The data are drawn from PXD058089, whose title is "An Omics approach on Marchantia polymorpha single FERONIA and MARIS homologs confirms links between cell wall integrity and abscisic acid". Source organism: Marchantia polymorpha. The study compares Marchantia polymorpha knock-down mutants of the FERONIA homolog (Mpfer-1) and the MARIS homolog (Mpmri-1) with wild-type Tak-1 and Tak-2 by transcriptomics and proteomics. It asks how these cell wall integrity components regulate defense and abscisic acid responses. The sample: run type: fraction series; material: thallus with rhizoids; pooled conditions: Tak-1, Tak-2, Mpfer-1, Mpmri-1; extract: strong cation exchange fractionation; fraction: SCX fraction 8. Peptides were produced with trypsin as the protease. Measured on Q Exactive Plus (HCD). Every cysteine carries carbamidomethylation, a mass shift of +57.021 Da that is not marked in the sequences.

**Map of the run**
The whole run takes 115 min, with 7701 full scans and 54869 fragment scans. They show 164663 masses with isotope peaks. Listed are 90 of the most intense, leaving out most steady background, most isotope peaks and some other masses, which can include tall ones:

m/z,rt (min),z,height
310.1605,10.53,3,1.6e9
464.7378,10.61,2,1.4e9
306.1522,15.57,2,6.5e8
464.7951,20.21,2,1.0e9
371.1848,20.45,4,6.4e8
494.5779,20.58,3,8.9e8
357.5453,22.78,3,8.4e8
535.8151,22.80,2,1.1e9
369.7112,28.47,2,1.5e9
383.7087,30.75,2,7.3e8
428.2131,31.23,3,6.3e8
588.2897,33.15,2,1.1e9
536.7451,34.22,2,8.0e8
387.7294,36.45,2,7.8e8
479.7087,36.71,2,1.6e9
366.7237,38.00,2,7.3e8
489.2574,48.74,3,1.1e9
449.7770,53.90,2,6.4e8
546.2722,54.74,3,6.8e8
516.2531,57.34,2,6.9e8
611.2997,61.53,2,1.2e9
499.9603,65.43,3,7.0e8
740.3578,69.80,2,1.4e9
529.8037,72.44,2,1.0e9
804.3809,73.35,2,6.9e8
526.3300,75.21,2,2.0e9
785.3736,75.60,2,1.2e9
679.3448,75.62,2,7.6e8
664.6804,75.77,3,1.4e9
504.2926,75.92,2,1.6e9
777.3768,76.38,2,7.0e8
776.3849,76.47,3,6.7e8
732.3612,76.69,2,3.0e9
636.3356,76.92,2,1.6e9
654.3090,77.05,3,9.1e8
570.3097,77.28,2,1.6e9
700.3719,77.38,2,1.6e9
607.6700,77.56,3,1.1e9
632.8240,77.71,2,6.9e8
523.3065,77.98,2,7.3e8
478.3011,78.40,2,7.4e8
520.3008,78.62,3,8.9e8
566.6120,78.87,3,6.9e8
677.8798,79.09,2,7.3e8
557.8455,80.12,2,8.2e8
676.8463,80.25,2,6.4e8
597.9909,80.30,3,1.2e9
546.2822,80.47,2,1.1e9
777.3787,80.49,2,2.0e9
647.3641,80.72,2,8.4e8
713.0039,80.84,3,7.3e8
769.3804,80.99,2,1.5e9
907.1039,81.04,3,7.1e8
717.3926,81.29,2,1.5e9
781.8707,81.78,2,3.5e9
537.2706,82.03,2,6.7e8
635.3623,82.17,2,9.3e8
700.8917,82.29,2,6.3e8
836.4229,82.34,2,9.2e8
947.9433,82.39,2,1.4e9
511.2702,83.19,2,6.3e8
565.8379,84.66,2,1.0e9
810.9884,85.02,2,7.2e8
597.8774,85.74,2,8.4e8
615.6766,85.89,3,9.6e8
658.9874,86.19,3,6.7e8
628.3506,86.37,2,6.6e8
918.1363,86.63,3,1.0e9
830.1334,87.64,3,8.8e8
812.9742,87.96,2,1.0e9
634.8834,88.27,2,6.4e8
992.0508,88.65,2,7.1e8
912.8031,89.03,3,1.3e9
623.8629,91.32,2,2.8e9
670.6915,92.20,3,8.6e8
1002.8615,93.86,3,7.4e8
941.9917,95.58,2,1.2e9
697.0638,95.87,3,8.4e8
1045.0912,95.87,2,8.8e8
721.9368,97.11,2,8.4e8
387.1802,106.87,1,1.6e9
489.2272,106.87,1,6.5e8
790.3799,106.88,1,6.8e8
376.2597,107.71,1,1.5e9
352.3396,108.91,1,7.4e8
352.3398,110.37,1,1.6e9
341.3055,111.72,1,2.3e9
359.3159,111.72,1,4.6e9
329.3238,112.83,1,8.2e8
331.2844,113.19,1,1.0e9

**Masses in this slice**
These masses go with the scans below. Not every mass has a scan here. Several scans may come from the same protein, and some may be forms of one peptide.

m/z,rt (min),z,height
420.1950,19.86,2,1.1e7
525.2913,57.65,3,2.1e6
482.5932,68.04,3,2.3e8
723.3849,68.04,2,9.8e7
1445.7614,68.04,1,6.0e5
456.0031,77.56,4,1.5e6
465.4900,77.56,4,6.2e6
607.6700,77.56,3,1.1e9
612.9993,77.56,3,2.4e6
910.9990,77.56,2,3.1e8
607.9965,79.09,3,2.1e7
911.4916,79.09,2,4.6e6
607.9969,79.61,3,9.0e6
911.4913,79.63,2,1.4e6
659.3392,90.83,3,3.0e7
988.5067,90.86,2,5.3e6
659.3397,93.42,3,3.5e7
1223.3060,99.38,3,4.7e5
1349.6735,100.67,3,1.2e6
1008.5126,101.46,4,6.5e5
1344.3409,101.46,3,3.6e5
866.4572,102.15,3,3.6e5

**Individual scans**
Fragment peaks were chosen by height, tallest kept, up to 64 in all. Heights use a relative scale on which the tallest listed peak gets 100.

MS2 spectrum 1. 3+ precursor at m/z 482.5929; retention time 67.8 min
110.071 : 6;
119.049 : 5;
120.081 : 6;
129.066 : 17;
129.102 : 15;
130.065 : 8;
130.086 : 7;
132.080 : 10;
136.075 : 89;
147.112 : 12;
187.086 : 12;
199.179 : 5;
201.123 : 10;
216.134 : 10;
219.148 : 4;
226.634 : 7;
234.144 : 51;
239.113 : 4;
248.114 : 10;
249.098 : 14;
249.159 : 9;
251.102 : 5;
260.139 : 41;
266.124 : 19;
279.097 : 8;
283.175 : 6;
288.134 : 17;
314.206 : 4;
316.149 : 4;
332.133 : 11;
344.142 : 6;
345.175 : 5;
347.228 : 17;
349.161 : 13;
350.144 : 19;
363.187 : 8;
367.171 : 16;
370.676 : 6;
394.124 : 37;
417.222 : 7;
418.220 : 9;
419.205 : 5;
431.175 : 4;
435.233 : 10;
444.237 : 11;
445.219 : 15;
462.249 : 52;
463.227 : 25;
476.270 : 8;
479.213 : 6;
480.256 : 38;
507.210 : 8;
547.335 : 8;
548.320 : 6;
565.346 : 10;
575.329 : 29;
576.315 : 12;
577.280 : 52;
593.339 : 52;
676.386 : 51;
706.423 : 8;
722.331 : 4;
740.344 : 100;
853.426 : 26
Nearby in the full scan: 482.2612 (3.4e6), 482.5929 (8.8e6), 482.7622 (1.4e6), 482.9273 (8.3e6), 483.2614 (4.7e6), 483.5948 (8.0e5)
Putative IDs:
1. QHTLIIYDDLSK (confident, 99%)
Ion assignments:
- 110.071: immonium H
- 129.102: y1-H2O
- 130.086: y1-NH3
- 136.075: immonium Y
- 147.112: y1
- 201.123: int(LS)
- 216.134: y2-H2O
- 234.144: y2
- 239.113: int(HT)
- 248.114: b2-H2O
- 249.098: b2-NH3
- 251.102: int(YD-CO)
- 266.124: b2
- 279.097: int(YD)
- 316.149: int(DLS)
- 344.142: int(DDL)
- 347.228: y3
- 349.161: b3-H2O
- 350.144: b3-NH3
- 367.171: b3
- 370.676: y6++
- 394.124: int(YDD)
- 431.175: int(DDLS)
- 462.249: y4
- 463.227: b4-NH3
- 480.256: b4
- 507.210: int(IYDD)
- 565.346: a5
- 575.329: b5-H2O
- 576.315: b5-NH3
- 577.280: y5
- 593.339: b5
- 706.423: b6
- 722.331: y6-H2O
- 740.344: y6
- 853.426: y7

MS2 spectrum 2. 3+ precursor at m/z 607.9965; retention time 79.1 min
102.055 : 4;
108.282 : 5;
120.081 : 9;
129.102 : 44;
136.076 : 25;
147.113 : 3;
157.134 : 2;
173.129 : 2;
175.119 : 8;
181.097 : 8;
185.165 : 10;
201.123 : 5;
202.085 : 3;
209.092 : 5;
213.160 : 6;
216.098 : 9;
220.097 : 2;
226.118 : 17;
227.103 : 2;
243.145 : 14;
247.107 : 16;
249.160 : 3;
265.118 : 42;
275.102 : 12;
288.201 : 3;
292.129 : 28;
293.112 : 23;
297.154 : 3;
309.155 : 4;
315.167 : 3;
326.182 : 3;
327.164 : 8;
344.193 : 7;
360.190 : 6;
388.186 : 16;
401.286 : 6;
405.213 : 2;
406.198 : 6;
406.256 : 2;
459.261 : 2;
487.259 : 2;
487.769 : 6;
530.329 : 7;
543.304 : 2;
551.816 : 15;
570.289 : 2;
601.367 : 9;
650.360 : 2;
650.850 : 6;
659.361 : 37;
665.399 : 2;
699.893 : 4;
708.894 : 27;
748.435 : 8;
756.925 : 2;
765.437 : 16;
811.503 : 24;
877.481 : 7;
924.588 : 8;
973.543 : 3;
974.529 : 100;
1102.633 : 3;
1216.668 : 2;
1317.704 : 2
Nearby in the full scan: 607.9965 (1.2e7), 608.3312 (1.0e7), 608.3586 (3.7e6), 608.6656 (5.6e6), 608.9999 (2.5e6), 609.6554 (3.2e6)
Putative IDs:
1. EYLVTNKPQ[Deamidated]FAEIIR (confident, 99%)
Ion assignments:
- 102.055: a1
- 120.081: immonium F
- 136.076: immonium Y
- 173.129: int(VT-CO)
- 175.119: y1
- 185.165: int(LV-CO)
- 201.123: int(VT)
- 213.160: int(LV)
- 216.098: int(TN)
- 227.103: int(PQ[Deamidated])
- 243.145: int(NK)
- 265.118: a2
- 275.102: b2-H2O
- 288.201: y2
- 293.112: b2
- 297.154: int(VTN-H2O)
- 315.167: int(VTN)
- 326.182: int(TNK-H2O)
- 344.193: int(TNK)
- 388.186: b3-H2O
- 401.286: y3
- 406.198: b3
- 487.259: b4-H2O
- 487.769: y8++
- 530.329: y4
- 543.304: y9-NH3++
- 551.816: y9++
- 601.367: y5
- 650.360: y11-H2O++
- 650.850: y11-NH3++
- 659.361: y11++
- 699.893: y12-H2O++
- 708.894: y12++
- 748.435: y6
- 756.925: y13-NH3++
- 765.437: y13++
- 877.481: y7
- 974.529: y8
- 1102.633: y9
- 1216.668: y10
- 1317.704: y11

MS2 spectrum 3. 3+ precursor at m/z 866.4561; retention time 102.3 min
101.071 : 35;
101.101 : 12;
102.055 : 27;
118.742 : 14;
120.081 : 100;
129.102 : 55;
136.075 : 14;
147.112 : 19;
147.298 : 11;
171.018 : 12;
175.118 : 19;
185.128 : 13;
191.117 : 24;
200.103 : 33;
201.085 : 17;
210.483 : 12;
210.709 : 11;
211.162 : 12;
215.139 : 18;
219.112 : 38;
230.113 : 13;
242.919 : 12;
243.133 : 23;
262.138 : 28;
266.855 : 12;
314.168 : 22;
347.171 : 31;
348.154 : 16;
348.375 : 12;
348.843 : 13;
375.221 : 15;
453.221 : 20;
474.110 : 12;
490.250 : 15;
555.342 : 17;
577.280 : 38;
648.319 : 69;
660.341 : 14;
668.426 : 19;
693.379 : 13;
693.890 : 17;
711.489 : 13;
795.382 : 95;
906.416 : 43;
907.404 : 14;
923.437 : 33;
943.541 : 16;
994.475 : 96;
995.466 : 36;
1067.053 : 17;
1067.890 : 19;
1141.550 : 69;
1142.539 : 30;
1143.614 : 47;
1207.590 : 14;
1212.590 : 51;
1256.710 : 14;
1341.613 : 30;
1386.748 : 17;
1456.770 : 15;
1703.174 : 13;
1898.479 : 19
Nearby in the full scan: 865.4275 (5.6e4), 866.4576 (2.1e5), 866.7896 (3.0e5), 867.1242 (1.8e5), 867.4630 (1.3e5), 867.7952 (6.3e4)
Putative IDs:
1. LKLELAQFAELEAFAQFASDLDK (confident, 98%)
Ion assignments:
- 101.071: immonium Q
- 102.055: immonium E
- 120.081: immonium F
- 129.102: y1-H2O
- 147.112: y1
- 185.128: int(LA)
- 191.117: int(FA-CO)
- 200.103: int(AQ)
- 201.085: int(AE)
- 215.139: int(LE-CO)
- 219.112: int(FA)
- 243.133: int(LE)
- 262.138: y2
- 314.168: int(ELA)
- 347.171: int(AQF)
- 348.154: int(FAE)
- 375.221: y3
- 453.221: y8-H2O++
- 490.250: y4
- 577.280: y5
- 648.319: y6
- 668.426: b6
- 693.379: b12++
- 795.382: y7
- 906.416: y8-NH3
- 923.437: y8
- 943.541: b8
- 994.475: y9
- 1141.550: y10
- 1143.614: b10
- 1212.590: y11
- 1256.710: b11
- 1341.613: y12
- 1456.770: b13

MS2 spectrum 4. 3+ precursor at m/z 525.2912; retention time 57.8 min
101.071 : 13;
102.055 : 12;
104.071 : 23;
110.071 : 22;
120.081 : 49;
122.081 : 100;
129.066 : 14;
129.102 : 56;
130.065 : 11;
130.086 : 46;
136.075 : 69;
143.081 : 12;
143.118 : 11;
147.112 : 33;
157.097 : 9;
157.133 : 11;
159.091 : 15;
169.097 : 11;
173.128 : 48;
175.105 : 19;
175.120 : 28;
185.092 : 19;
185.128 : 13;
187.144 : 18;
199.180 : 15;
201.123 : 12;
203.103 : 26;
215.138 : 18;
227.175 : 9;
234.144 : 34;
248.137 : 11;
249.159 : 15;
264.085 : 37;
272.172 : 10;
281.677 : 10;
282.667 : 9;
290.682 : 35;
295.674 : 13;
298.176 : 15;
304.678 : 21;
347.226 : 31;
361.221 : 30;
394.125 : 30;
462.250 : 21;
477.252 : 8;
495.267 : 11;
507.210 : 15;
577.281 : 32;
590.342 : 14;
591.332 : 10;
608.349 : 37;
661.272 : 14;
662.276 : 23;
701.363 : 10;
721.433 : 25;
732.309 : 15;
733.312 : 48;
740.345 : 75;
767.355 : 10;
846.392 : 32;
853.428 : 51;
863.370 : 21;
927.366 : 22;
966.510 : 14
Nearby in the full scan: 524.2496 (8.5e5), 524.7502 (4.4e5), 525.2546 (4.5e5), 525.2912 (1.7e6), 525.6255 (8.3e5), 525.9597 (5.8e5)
Compared with scan 1, the neutral mass is about 128.09 Da heavier. The peaks in common include scan 1's y1, y2, y3, y4, y5, y6 and y7. Shifted by that mass: scan 1's b3 to 495.267 (b4 here), b4 to 608.349 (b5 here), b5 to 721.433 (b6 here).
Putative IDs:
1. KQHTLIIYDDLSK (confident, 99%)
Ion assignments:
- 101.071: immonium Q
- 110.071: immonium H
- 129.102: y1-H2O
- 130.086: y1-NH3
- 136.075: immonium Y
- 147.112: y1
- 173.128: int(LS-CO)
- 187.144: int(TL-CO)
- 199.180: int(LI-CO)
- 201.123: int(LS)
- 215.138: int(TL)
- 227.175: int(LI)
- 234.144: y2
- 248.137: b4++
- 295.674: b5-H2O++
- 304.678: b5++
- 347.226: y3
- 361.221: b6++
- 394.125: int(YDD)
- 462.250: y4
- 477.252: b4-H2O
- 495.267: b4
- 507.210: int(IYDD)
- 577.281: y5
- 590.342: b5-H2O
- 608.349: b5
- 721.433: b6
- 740.345: y6
- 853.428: y7
- 966.510: y8

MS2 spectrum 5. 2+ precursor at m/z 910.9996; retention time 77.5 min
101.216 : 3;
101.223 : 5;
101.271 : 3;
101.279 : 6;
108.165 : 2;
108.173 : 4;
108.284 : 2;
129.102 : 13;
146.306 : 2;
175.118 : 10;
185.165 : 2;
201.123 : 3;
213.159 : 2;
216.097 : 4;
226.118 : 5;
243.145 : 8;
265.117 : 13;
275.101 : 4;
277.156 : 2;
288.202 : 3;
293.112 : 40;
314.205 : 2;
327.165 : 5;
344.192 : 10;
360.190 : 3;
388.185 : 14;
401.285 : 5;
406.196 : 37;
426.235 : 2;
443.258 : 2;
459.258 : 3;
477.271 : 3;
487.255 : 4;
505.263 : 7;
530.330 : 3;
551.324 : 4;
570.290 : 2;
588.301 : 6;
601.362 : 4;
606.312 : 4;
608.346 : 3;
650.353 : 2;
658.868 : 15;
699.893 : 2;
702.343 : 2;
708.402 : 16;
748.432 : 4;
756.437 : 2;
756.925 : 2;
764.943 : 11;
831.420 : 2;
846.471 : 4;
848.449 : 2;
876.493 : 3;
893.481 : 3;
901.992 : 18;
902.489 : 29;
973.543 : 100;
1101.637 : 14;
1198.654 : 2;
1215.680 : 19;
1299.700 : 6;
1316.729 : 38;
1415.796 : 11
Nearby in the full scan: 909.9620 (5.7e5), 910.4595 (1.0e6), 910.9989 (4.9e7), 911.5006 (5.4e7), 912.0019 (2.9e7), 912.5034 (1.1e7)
Compared with scan 2, the neutral mass is about 0.98 Da lighter. Recurring here: that scan's b2, b3, y1, y2, y3, y4, y5 and y6. Shifted by that mass, divided by the ion's charge: scan 2's y7 to 876.493, y8 to 973.543, y9 to 1101.637, y9++ to 551.324, y10 to 1215.680.
Putative IDs:
1. EYLVTNKPQFAEIIR (confident, 99%)
Ion assignments:
- 175.118: y1
- 185.165: int(LV-CO)
- 201.123: int(VT)
- 213.159: int(LV)
- 216.097: int(TN)
- 226.118: int(PQ)
- 243.145: int(NK)
- 265.117: a2
- 275.101: b2-H2O
- 277.156: int(YL)
- 288.202: y2
- 293.112: b2
- 314.205: int(LVT)
- 344.192: int(TNK)
- 388.185: b3-H2O
- 401.285: y3
- 406.196: b3
- 443.258: int(VTNK)
- 477.271: a4
- 487.255: b4-H2O
- 505.263: b4
- 530.330: y4
- 551.324: y9++
- 588.301: b5-H2O
- 601.362: y5
- 606.312: b5
- 608.346: y10++
- 650.353: y11-NH3++
- 658.868: y11++
- 699.893: y12-NH3++
- 702.343: b6-H2O
- 708.402: y12++
- 748.432: y6
- 756.437: y13-NH3++
- 764.943: y13++
- 831.420: b7-NH3
- 846.471: y14++
- 848.449: b7
- 876.493: y7
- 901.992: precursor-H2O++
- 902.489: precursor-NH3++
- 973.543: y8
- 1101.637: y9
- 1198.654: y10-NH3
- 1215.680: y10
- 1299.700: y11-NH3
- 1316.729: y11
- 1415.796: y12

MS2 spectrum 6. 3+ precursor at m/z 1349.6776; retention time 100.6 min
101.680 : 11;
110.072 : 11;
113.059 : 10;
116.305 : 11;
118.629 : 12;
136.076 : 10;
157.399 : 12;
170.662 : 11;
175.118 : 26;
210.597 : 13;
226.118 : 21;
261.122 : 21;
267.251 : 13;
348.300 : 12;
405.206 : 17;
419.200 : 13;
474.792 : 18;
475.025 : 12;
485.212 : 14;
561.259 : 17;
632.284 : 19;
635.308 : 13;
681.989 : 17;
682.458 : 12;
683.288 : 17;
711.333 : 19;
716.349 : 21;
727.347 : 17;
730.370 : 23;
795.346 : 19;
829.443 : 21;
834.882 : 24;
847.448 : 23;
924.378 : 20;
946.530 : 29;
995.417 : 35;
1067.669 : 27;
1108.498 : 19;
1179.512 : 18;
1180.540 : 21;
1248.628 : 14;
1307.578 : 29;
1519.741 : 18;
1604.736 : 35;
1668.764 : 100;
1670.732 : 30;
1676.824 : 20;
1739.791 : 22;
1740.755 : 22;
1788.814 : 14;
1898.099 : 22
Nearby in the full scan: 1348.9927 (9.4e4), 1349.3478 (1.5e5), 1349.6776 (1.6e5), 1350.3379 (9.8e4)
Putative IDs:
1. GALEYTIVVAETANSPATLQYLAPYTGAALAEYFM[Oxidation]YR selected as M+2 (fairly confident, 85%)
Ion assignments:
- 136.076: immonium Y
- 175.118: y1
- 261.122: int(PY)
- 485.212: y3
- 561.259: int(PYTGAA)
- 632.284: y4
- 635.308: b6
- 730.370: b7-H2O
- 795.346: y5
- 829.443: b8-H2O
- 834.882: y14++
- 847.448: b8
- 924.378: y6
- 946.530: b9
- 995.417: y7
- 1108.498: y8
- 1307.578: y11
- 1519.741: b15
- 1668.764: y14
- 1739.791: y15

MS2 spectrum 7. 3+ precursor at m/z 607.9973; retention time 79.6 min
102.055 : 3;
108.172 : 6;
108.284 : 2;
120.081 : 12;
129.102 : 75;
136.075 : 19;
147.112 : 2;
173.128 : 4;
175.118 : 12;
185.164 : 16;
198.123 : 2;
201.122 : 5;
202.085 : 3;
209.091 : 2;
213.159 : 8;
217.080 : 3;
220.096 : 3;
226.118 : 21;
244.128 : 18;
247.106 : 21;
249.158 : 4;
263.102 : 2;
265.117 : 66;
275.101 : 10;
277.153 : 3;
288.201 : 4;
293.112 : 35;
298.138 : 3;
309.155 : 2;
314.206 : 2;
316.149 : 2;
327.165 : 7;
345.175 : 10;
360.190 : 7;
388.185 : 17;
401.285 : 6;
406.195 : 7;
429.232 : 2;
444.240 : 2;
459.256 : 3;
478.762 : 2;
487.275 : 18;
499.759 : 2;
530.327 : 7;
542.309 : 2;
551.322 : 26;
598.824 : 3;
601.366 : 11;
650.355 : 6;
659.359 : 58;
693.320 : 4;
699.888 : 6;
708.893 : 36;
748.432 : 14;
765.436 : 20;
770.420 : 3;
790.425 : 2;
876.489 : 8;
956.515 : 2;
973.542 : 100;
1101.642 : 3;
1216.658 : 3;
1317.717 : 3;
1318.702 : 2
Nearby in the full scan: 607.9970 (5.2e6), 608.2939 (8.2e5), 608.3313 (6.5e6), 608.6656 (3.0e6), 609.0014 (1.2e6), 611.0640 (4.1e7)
The same precursor as scan 2. A modification may sit on another residue here, which would move the fragments between the two sites. The peaks in common include scan 2's y4, y5, y6, y10, y11, y11++, y12++ and y13++.
Putative IDs:
1. EYLVTN[Deamidated]KPQFAEIIR (confident, 99%)
Ion assignments:
- 102.055: a1
- 120.081: immonium F
- 136.075: immonium Y
- 173.128: int(VT-CO)
- 175.118: y1
- 185.164: int(LV-CO)
- 198.123: int(PQ-CO)
- 201.122: int(VT)
- 213.159: int(LV)
- 217.080: int(TN[Deamidated])
- 226.118: int(PQ)
- 244.128: int(N[Deamidated]K)
- 249.158: int(YL-CO)
- 265.117: a2
- 275.101: b2-H2O
- 277.153: int(YL)
- 288.201: y2
- 293.112: b2
- 298.138: int(VTN[Deamidated]-H2O)
- 314.206: int(LVT)
- 316.149: int(VTN[Deamidated])
- 327.165: int(TN[Deamidated]K-H2O)
- 345.175: int(TN[Deamidated]K)
- 388.185: b3-H2O
- 401.285: y3
- 406.195: b3
- 429.232: int(LVTN[Deamidated])
- 444.240: int(VTN[Deamidated]K)
- 478.762: y8-NH3++
- 487.275: y8++
- 530.327: y4
- 551.322: y9++
- 601.366: y5
- 650.355: y11-H2O++
- 659.359: y11++
- 699.888: y12-H2O++
- 708.893: y12++
- 748.432: y6
- 765.436: y13++
- 876.489: y7
- 956.515: y8-NH3
- 973.542: y8
- 1101.642: y9
- 1216.658: y10
- 1317.717: y11

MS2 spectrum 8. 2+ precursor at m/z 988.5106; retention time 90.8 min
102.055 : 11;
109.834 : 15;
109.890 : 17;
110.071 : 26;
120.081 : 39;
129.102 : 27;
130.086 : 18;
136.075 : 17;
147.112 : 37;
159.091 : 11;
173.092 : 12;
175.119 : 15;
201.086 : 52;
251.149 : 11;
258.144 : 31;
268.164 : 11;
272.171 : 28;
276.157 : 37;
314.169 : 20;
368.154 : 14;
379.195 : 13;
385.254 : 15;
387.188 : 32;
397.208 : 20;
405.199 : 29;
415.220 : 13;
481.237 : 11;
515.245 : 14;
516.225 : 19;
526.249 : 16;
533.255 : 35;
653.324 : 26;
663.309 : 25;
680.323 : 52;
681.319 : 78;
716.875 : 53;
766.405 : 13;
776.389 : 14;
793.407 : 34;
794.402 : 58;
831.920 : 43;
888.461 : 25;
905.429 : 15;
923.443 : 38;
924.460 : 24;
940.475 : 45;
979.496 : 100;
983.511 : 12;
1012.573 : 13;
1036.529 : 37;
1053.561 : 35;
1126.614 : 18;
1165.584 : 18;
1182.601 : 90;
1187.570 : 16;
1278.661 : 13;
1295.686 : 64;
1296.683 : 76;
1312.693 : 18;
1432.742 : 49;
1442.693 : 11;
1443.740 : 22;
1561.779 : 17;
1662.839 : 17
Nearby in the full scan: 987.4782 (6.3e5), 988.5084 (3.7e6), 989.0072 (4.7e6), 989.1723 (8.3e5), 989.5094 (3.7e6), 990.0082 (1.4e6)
Putative IDs:
1. EAITEHIELFLFQEEK (fairly confident, 90%)
Ion assignments:
- 102.055: a1
- 110.071: immonium H
- 120.081: immonium F
- 129.102: y1-H2O
- 130.086: y1-NH3
- 147.112: y1
- 173.092: a2
- 201.086: b2
- 251.149: int(HI)
- 258.144: y2-H2O
- 276.157: y2
- 314.169: b3
- 368.154: int(TEH)
- 387.188: y3-H2O
- 397.208: b4-H2O
- 405.199: y3
- 415.220: b4
- 481.237: int(ITEH)
- 515.245: y4-H2O
- 516.225: y4-NH3
- 526.249: b5-H2O
- 533.255: y4
- 653.324: a6
- 663.309: b6-H2O
- 680.323: y5
- 681.319: b6
- 716.875: y11++
- 766.405: a7
- 776.389: b7-H2O
- 793.407: y6
- 794.402: b7
- 831.920: y13++
- 888.461: y14++
- 905.429: b8-H2O
- 923.443: b8
- 940.475: y7
- 979.496: precursor-H2O++
- 1036.529: b9
- 1053.561: y8
- 1165.584: b10-H2O
- 1182.601: y9
- 1278.661: b11-H2O
- 1295.686: y10
- 1296.683: b11
- 1432.742: y11
- 1443.740: b12
- 1561.779: y12
- 1662.839: y13
Likely interfering peptide: DSTMVRPLGETPTGPIWNSNVDLVIPR [z=3] - y1 175.119, y2 272.171, y3 385.254, y9 1012.573, y10 1126.614, b11 1187.570, y11 1312.693, b14 1442.693

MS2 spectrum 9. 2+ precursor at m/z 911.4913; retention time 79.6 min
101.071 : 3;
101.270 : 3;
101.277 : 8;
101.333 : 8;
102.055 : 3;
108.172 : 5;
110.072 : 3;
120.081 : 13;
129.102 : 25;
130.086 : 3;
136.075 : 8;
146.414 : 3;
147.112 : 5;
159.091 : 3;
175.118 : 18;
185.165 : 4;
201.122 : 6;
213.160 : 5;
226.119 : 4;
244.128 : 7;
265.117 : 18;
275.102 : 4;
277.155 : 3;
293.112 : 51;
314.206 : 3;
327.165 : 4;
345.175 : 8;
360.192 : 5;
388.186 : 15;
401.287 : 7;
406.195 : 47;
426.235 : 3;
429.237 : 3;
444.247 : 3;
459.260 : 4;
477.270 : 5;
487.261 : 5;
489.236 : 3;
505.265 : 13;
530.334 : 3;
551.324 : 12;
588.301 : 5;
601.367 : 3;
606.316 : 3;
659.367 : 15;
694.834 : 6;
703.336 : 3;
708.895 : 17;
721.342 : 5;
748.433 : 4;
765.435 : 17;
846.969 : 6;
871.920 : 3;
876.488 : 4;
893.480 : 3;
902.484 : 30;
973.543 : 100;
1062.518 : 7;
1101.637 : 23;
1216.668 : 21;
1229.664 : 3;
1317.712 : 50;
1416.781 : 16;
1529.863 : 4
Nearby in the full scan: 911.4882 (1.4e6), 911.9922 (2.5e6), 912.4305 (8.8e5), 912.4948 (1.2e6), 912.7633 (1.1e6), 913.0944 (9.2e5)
Same neutral mass as scan 2, in a different charge state. A modification may sit on another residue here, which would move the fragments between the two sites. Shared peaks include scan 2's y4, y5, y6, y10, y11, y11++, y12++ and y13++.
Putative IDs:
1. EYLVTN[Deamidated]KPQFAEIIR (confident, 99%)
Ion assignments:
- 101.071: immonium Q
- 102.055: a1
- 120.081: immonium F
- 136.075: immonium Y
- 175.118: y1
- 185.165: int(LV-CO)
- 201.122: int(VT)
- 213.160: int(LV)
- 226.119: int(PQ)
- 244.128: int(N[Deamidated]K)
- 265.117: a2
- 275.102: b2-H2O
- 277.155: int(YL)
- 293.112: b2
- 314.206: int(LVT)
- 327.165: int(TN[Deamidated]K-H2O)
- 345.175: int(TN[Deamidated]K)
- 388.186: b3-H2O
- 401.287: y3
- 406.195: b3
- 444.247: int(VTN[Deamidated]K)
- 477.270: a4
- 505.265: b4
- 530.334: y4
- 551.324: y9++
- 588.301: b5-H2O
- 601.367: y5
- 606.316: b5
- 659.367: y11++
- 703.336: b6-H2O
- 708.895: y12++
- 721.342: b6
- 748.433: y6
- 765.435: y13++
- 846.969: y14++
- 876.488: y7
- 902.484: precursor-H2O++
- 973.543: y8
- 1101.637: y9
- 1216.668: y10
- 1317.712: y11
- 1416.781: y12
- 1529.863: y13

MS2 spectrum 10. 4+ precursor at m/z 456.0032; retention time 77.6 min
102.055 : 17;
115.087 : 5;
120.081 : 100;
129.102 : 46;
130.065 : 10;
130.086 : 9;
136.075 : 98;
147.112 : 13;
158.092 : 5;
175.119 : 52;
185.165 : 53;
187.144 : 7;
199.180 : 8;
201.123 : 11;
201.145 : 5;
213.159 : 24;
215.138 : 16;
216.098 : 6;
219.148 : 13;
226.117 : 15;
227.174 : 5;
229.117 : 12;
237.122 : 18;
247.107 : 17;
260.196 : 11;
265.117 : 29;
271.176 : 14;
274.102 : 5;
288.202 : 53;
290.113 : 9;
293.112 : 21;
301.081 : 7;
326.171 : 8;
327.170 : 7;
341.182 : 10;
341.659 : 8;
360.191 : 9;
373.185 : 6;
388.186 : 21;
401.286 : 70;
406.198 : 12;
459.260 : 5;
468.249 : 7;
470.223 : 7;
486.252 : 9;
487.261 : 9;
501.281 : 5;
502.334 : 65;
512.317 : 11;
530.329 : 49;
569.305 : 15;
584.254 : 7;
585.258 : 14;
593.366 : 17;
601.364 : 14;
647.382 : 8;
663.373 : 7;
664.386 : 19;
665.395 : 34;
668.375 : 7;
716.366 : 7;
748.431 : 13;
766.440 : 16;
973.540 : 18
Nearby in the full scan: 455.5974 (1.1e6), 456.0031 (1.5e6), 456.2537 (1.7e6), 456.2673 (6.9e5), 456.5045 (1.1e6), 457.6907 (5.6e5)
The same neutral mass as scan 5, in a different charge state and at about the same time. Recurring here: that scan's b3, y1, y2, y3, y4, y5, y6 and y8.
Putative IDs:
1. EYLVTNKPQFAEIIR (confident, 99%)
Ion assignments:
- 102.055: a1
- 120.081: immonium F
- 136.075: immonium Y
- 158.092: y1-NH3
- 175.119: y1
- 185.165: int(LV-CO)
- 199.180: int(II-CO)
- 201.123: int(VT)
- 201.145: y3++
- 213.159: int(LV)
- 216.098: int(TN)
- 226.117: int(PQ)
- 227.174: int(II)
- 265.117: a2
- 271.176: y2-NH3
- 288.202: y2
- 293.112: b2
- 373.185: int(PQF)
- 388.186: b3-H2O
- 401.286: y3
- 406.198: b3
- 501.281: int(KPQF)
- 512.317: y4-H2O
- 530.329: y4
- 601.364: y5
- 748.431: y6
- 973.540: y8

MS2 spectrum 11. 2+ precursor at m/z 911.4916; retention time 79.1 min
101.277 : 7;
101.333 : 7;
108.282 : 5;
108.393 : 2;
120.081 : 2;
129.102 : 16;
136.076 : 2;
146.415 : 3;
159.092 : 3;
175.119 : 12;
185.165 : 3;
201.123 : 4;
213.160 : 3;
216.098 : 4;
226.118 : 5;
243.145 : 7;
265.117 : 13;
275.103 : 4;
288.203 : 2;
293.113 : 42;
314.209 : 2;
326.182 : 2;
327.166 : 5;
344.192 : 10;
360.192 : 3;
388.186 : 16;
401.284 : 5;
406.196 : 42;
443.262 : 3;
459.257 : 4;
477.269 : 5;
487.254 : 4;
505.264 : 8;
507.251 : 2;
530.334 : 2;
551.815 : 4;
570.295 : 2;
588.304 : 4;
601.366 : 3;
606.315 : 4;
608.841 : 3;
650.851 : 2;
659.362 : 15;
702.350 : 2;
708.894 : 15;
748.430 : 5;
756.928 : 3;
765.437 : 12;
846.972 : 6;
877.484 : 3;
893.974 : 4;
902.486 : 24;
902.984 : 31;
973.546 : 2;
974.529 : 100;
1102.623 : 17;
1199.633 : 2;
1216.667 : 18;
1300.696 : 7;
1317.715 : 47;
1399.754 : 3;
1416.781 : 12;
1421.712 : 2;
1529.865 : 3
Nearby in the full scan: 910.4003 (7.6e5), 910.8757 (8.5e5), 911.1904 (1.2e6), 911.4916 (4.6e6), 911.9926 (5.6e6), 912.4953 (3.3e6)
The same precursor as scan 9. A modification may sit on another residue here, which would move the fragments between the two sites. The peaks in common include that scan's y10, y11, y11++, y12, y12++, y13, y13++ and y14++.
Putative IDs:
1. EYLVTNKPQ[Deamidated]FAEIIR (confident, 99%)
Ion assignments:
- 120.081: immonium F
- 136.076: immonium Y
- 175.119: y1
- 185.165: int(LV-CO)
- 201.123: int(VT)
- 213.160: int(LV)
- 216.098: int(TN)
- 243.145: int(NK)
- 265.117: a2
- 275.103: b2-H2O
- 288.203: y2
- 293.113: b2
- 314.209: int(LVT)
- 326.182: int(TNK-H2O)
- 344.192: int(TNK)
- 388.186: b3-H2O
- 401.284: y3
- 406.196: b3
- 443.262: int(VTNK)
- 477.269: a4
- 487.254: b4-H2O
- 505.264: b4
- 530.334: y4
- 551.815: y9++
- 588.304: b5-H2O
- 601.366: y5
- 606.315: b5
- 608.841: y10++
- 650.851: y11-NH3++
- 659.362: y11++
- 702.350: b6-H2O
- 708.894: y12++
- 748.430: y6
- 756.928: y13-NH3++
- 765.437: y13++
- 846.972: y14++
- 877.484: y7
- 902.486: precursor-H2O++
- 902.984: precursor-NH3++
- 974.529: y8
- 1102.623: y9
- 1199.633: y10-NH3
- 1216.667: y10
- 1300.696: y11-NH3
- 1317.715: y11
- 1399.754: y12-NH3
- 1416.781: y12
- 1529.865: y13

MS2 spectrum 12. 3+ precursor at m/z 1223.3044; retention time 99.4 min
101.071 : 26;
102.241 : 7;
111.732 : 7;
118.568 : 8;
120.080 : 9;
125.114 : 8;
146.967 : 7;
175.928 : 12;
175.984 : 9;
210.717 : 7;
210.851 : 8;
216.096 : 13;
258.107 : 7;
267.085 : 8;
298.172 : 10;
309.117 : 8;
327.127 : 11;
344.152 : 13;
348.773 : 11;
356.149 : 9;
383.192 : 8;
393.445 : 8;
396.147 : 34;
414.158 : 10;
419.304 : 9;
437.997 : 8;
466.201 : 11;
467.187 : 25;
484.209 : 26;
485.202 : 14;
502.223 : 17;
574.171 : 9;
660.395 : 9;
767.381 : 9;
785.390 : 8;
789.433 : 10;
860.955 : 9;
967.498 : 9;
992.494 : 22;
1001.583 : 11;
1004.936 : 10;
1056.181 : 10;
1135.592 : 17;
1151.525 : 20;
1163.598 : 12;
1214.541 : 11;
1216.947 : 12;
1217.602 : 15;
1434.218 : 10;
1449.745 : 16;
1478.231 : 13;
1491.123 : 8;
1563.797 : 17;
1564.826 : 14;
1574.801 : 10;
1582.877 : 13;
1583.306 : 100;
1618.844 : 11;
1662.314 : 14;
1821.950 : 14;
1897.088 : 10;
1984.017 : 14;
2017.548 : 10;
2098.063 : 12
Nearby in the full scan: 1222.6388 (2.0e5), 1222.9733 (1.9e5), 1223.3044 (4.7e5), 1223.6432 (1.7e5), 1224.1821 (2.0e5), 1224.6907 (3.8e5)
Putative IDs:
1. QSQSAPLSVEEQIATIYTGVN[Deamidated]GYLDVLETGQVKK selected as M+1 (fairly confident, 90%)
Ion assignments:
- 101.071: a1
- 216.096: b2
- 258.107: int(EQ)
- 298.172: int(PLS)
- 327.127: b3-NH3
- 344.152: b3
- 414.158: b4-NH3
- 484.209: b5-H2O
- 485.202: b5-NH3
- 502.223: b5
- 660.395: y6
- 789.433: y7
- 860.955: y16++
- 1001.583: y9
- 1135.592: y21++
- 1216.947: precursor-H2O+++
- 1478.231: y27++
- 1564.826: y14
- 1574.801: y29-NH3++
- 1583.306: y29++
- 1618.844: y30++
- 1821.950: y17
- 2098.063: y19

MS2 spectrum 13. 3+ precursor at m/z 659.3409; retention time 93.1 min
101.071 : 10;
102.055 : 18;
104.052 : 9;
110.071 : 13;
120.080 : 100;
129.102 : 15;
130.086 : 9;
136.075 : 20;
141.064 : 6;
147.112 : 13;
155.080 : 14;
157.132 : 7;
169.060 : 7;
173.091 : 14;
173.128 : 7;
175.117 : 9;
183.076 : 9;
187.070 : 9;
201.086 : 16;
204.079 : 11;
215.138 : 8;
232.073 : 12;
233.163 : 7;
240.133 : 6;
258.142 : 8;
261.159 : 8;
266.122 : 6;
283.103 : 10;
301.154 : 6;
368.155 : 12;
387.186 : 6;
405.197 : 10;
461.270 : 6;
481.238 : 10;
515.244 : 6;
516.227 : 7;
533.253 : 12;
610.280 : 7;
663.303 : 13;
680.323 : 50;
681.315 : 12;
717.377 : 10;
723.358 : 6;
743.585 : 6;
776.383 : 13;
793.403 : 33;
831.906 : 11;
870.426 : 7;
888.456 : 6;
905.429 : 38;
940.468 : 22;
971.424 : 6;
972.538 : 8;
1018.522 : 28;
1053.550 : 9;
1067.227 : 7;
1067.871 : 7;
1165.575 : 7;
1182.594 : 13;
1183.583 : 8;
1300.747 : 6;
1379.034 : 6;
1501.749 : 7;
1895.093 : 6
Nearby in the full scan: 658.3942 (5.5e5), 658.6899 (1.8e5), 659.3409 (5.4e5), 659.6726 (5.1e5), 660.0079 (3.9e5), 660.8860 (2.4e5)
The same neutral mass as scan 8, in a different charge state, but 2 min later. Shared peaks include that scan's y4, y5, y6, y7, y8, y9, y13++ and y14++.
Putative IDs:
1. EAITEHIELFLFQEEK (confident, 99%)
Ion assignments:
- 101.071: immonium Q
- 102.055: a1
- 110.071: immonium H
- 120.080: immonium F
- 129.102: y1-H2O
- 130.086: y1-NH3
- 147.112: y1
- 173.091: a2
- 183.076: b2-H2O
- 201.086: b2
- 215.138: int(IT)
- 233.163: int(LF-CO)
- 258.142: y2-H2O
- 261.159: int(LF)
- 368.155: int(TEH)
- 387.186: y3-H2O
- 405.197: y3
- 481.238: int(ITEH)
- 515.244: y4-H2O
- 516.227: y4-NH3
- 533.253: y4
- 663.303: b6-H2O
- 680.323: y5
- 681.315: b6
- 776.383: b7-H2O
- 793.403: y6
- 831.906: y13++
- 888.456: y14++
- 905.429: b8-H2O
- 940.468: y7
- 1018.522: b9-H2O
- 1053.550: y8
- 1165.575: b10-H2O
- 1182.594: y9
- 1183.583: b10

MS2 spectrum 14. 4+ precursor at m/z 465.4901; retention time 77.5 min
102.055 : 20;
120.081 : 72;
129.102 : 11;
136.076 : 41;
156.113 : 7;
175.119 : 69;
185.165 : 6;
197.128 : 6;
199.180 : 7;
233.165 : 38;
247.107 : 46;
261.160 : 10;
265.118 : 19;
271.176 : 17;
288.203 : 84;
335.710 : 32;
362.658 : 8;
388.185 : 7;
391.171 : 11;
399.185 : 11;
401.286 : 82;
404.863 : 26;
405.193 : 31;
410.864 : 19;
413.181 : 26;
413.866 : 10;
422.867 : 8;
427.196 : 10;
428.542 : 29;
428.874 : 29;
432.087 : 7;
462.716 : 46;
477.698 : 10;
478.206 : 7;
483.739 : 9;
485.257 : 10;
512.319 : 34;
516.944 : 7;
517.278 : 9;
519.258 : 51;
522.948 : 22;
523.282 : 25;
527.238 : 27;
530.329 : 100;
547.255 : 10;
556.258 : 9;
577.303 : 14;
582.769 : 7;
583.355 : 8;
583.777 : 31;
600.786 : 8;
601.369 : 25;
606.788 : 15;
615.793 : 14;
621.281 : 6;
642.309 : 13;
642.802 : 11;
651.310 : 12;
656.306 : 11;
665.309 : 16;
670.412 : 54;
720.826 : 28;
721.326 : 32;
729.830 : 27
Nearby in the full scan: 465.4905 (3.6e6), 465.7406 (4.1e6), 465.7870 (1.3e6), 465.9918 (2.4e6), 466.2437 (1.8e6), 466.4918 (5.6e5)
Putative IDs: no peptide assigned

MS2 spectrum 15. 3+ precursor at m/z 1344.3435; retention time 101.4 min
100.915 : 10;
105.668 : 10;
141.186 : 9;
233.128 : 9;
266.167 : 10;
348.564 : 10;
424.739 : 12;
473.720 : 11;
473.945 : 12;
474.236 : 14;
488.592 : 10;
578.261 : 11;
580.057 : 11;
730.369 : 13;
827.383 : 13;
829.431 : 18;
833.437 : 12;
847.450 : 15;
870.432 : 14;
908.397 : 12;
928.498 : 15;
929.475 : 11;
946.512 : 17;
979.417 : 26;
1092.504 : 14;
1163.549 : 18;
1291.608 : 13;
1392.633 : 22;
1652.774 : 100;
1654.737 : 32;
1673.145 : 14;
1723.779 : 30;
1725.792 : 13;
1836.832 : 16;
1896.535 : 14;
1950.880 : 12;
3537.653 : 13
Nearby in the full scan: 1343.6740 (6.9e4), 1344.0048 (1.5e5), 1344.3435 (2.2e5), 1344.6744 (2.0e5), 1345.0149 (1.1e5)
Putative IDs:
1. GALEYTIVVAETANSPATLQYLAPYTGAALAEYFMYR selected as M+2 (tentative, 60%)
Ion assignments:
- 730.369: b7-H2O
- 829.431: b8-H2O
- 847.450: b8
- 908.397: y6
- 928.498: b9-H2O
- 946.512: b9
- 979.417: y7
- 1092.504: y8
- 1163.549: y9
- 1291.608: y11
- 1392.633: y12
- 1652.774: y14
- 1723.779: y15

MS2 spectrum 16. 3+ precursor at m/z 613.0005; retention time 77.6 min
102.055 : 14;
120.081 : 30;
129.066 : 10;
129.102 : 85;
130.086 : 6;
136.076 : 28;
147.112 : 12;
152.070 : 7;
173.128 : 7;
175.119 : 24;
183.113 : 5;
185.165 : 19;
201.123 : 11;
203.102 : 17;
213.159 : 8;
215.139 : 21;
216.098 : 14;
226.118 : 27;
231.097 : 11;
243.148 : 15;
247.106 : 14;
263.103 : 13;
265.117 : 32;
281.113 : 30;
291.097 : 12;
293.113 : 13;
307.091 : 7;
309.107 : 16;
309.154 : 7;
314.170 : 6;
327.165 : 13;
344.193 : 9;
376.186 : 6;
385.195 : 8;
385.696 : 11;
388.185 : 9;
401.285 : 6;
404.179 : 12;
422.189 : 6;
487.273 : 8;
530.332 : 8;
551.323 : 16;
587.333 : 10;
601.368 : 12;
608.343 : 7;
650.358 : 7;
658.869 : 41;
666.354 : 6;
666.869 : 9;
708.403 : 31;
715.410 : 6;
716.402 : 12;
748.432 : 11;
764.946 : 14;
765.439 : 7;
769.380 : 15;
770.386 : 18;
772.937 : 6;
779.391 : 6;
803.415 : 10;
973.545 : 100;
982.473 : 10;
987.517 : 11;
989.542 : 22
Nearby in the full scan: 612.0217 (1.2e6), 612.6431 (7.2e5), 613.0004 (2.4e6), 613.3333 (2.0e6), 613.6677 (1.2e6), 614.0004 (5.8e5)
Putative IDs: no reliable match

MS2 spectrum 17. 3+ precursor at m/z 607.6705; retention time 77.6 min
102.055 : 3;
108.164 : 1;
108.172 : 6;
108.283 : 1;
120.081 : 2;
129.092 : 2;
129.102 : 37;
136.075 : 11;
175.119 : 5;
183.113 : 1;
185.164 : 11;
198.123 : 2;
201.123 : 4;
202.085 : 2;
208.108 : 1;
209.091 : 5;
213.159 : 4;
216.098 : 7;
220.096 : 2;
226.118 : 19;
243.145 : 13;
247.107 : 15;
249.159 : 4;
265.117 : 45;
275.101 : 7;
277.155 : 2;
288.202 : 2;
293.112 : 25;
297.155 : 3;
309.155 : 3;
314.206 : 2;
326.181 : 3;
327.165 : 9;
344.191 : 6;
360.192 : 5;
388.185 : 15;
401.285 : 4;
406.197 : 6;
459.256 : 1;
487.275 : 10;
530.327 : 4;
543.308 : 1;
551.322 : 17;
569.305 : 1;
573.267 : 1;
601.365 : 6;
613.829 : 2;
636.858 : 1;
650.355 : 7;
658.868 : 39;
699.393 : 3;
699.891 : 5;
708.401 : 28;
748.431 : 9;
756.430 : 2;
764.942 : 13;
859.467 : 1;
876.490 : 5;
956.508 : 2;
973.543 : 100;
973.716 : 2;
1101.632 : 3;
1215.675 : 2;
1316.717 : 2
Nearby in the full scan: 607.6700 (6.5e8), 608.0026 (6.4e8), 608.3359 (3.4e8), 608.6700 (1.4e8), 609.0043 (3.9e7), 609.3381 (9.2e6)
Same neutral mass as scan 5, at another charge and at about the same time. The peaks in common include scan 5's y8, y9, y9++, y10, y11, y11++, y12++ and y13++.
Putative IDs:
1. EYLVTNKPQFAEIIR (confident, 99%)
Ion assignments:
- 102.055: a1
- 120.081: immonium F
- 136.075: immonium Y
- 175.119: y1
- 183.113: int(VT-H2O)
- 185.164: int(LV-CO)
- 198.123: int(PQ-CO)
- 201.123: int(VT)
- 213.159: int(LV)
- 216.098: int(TN)
- 226.118: int(PQ)
- 243.145: int(NK)
- 249.159: int(YL-CO)
- 265.117: a2
- 275.101: b2-H2O
- 277.155: int(YL)
- 288.202: y2
- 293.112: b2
- 314.206: int(LVT)
- 326.181: int(TNK-H2O)
- 344.191: int(TNK)
- 388.185: b3-H2O
- 401.285: y3
- 406.197: b3
- 487.275: y8++
- 530.327: y4
- 551.322: y9++
- 573.267: int(PQFAE)
- 601.365: y5
- 650.355: y11-NH3++
- 658.868: y11++
- 699.393: y12-H2O++
- 699.891: y12-NH3++
- 708.401: y12++
- 748.431: y6
- 756.430: y13-NH3++
- 764.942: y13++
- 859.467: y7-NH3
- 876.490: y7
- 956.508: y8-NH3
- 973.543: y8
- 1101.632: y9
- 1215.675: y10
- 1316.717: y11

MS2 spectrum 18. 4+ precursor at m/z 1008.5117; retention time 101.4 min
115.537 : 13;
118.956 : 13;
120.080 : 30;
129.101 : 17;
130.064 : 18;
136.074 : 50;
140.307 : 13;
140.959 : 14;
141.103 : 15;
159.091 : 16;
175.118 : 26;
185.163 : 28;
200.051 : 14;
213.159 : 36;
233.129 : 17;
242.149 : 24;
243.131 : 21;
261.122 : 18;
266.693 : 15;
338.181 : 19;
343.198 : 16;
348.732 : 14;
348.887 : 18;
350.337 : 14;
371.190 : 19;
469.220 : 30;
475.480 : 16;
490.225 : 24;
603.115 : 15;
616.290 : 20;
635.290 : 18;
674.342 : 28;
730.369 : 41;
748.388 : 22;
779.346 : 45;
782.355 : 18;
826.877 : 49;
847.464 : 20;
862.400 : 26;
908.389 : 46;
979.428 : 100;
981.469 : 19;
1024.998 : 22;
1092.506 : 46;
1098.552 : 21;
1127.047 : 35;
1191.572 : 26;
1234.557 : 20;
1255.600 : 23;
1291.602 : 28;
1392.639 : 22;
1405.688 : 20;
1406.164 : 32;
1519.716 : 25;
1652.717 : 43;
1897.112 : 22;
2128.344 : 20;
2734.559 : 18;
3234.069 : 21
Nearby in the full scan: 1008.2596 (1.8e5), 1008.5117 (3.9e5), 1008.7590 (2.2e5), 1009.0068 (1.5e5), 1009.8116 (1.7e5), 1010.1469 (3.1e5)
Putative IDs:
1. GALEYTIVVAETANSPATLQYLAPYTGAALAEYFMYR selected as M+2 (fairly confident, 85%)
Ion assignments:
- 120.080: immonium F
- 136.074: immonium Y
- 175.118: y1
- 185.163: int(IV-CO)
- 213.159: int(IV)
- 242.149: b3
- 243.131: int(LE)
- 261.122: int(PY)
- 338.181: y2
- 371.190: b4
- 469.220: y3
- 490.225: y7++
- 616.290: y4
- 635.290: b6
- 674.342: int(PATLQY)
- 730.369: b7-H2O
- 748.388: b7
- 779.346: y5
- 826.877: y14++
- 847.464: b8
- 862.400: y15++
- 908.389: y6
- 979.428: y7
- 1092.506: y8
- 1255.600: y22++
- 1291.602: y11
- 1392.639: y12

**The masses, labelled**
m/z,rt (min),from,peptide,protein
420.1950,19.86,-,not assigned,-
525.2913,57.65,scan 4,KQHTLIIYDDLSK,atpA
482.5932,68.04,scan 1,QHTLIIYDDLSK,atpA
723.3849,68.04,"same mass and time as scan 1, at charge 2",QHTLIIYDDLSK,atpA
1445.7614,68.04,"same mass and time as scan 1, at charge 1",QHTLIIYDDLSK,atpA
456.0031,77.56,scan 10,EYLVTNKPQFAEIIR,atpA
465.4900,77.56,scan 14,not assigned,-
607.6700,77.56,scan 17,EYLVTNKPQFAEIIR,atpA
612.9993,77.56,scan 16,not assigned,-
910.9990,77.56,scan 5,EYLVTNKPQFAEIIR,atpA
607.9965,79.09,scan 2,EYLVTNKPQ[Deamidated]FAEIIR,atpA
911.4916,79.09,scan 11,EYLVTNKPQ[Deamidated]FAEIIR,atpA
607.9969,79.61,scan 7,EYLVTN[Deamidated]KPQFAEIIR,atpA
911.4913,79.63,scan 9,EYLVTN[Deamidated]KPQFAEIIR,atpA
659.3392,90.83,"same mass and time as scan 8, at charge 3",EAITEHIELFLFQEEK,atpA
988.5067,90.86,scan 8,EAITEHIELFLFQEEK,atpA
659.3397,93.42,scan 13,EAITEHIELFLFQEEK,atpA
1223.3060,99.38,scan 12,QSQSAPLSVEEQIATIYTGVN[Deamidated]GYLDVLETGQVKK selected as M+1,atpA
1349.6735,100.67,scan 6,GALEYTIVVAETANSPATLQYLAPYTGAALAEYFM[Oxidation]YR selected as M+2,atpA
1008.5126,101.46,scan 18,GALEYTIVVAETANSPATLQYLAPYTGAALAEYFMYR selected as M+2,atpA
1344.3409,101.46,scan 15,GALEYTIVVAETANSPATLQYLAPYTGAALAEYFMYR selected as M+2 (uncertain),"atpA, if the peptide is right"
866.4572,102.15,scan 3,LKLELAQFAELEAFAQFASDLDK,atpA

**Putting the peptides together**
- Scans 1, 2, 3, 4, 5, 6, 7, 8, 9, 10, 11, 12, 13, 17 and 18: 7 peptides of ATP synthase subunit alpha, chloroplastic (atpA, P06283). These scans cover residues 217-266, 383-405, 423-456, 463-477 and 492-507 of its 507 residues. Scan 15 may belong here too.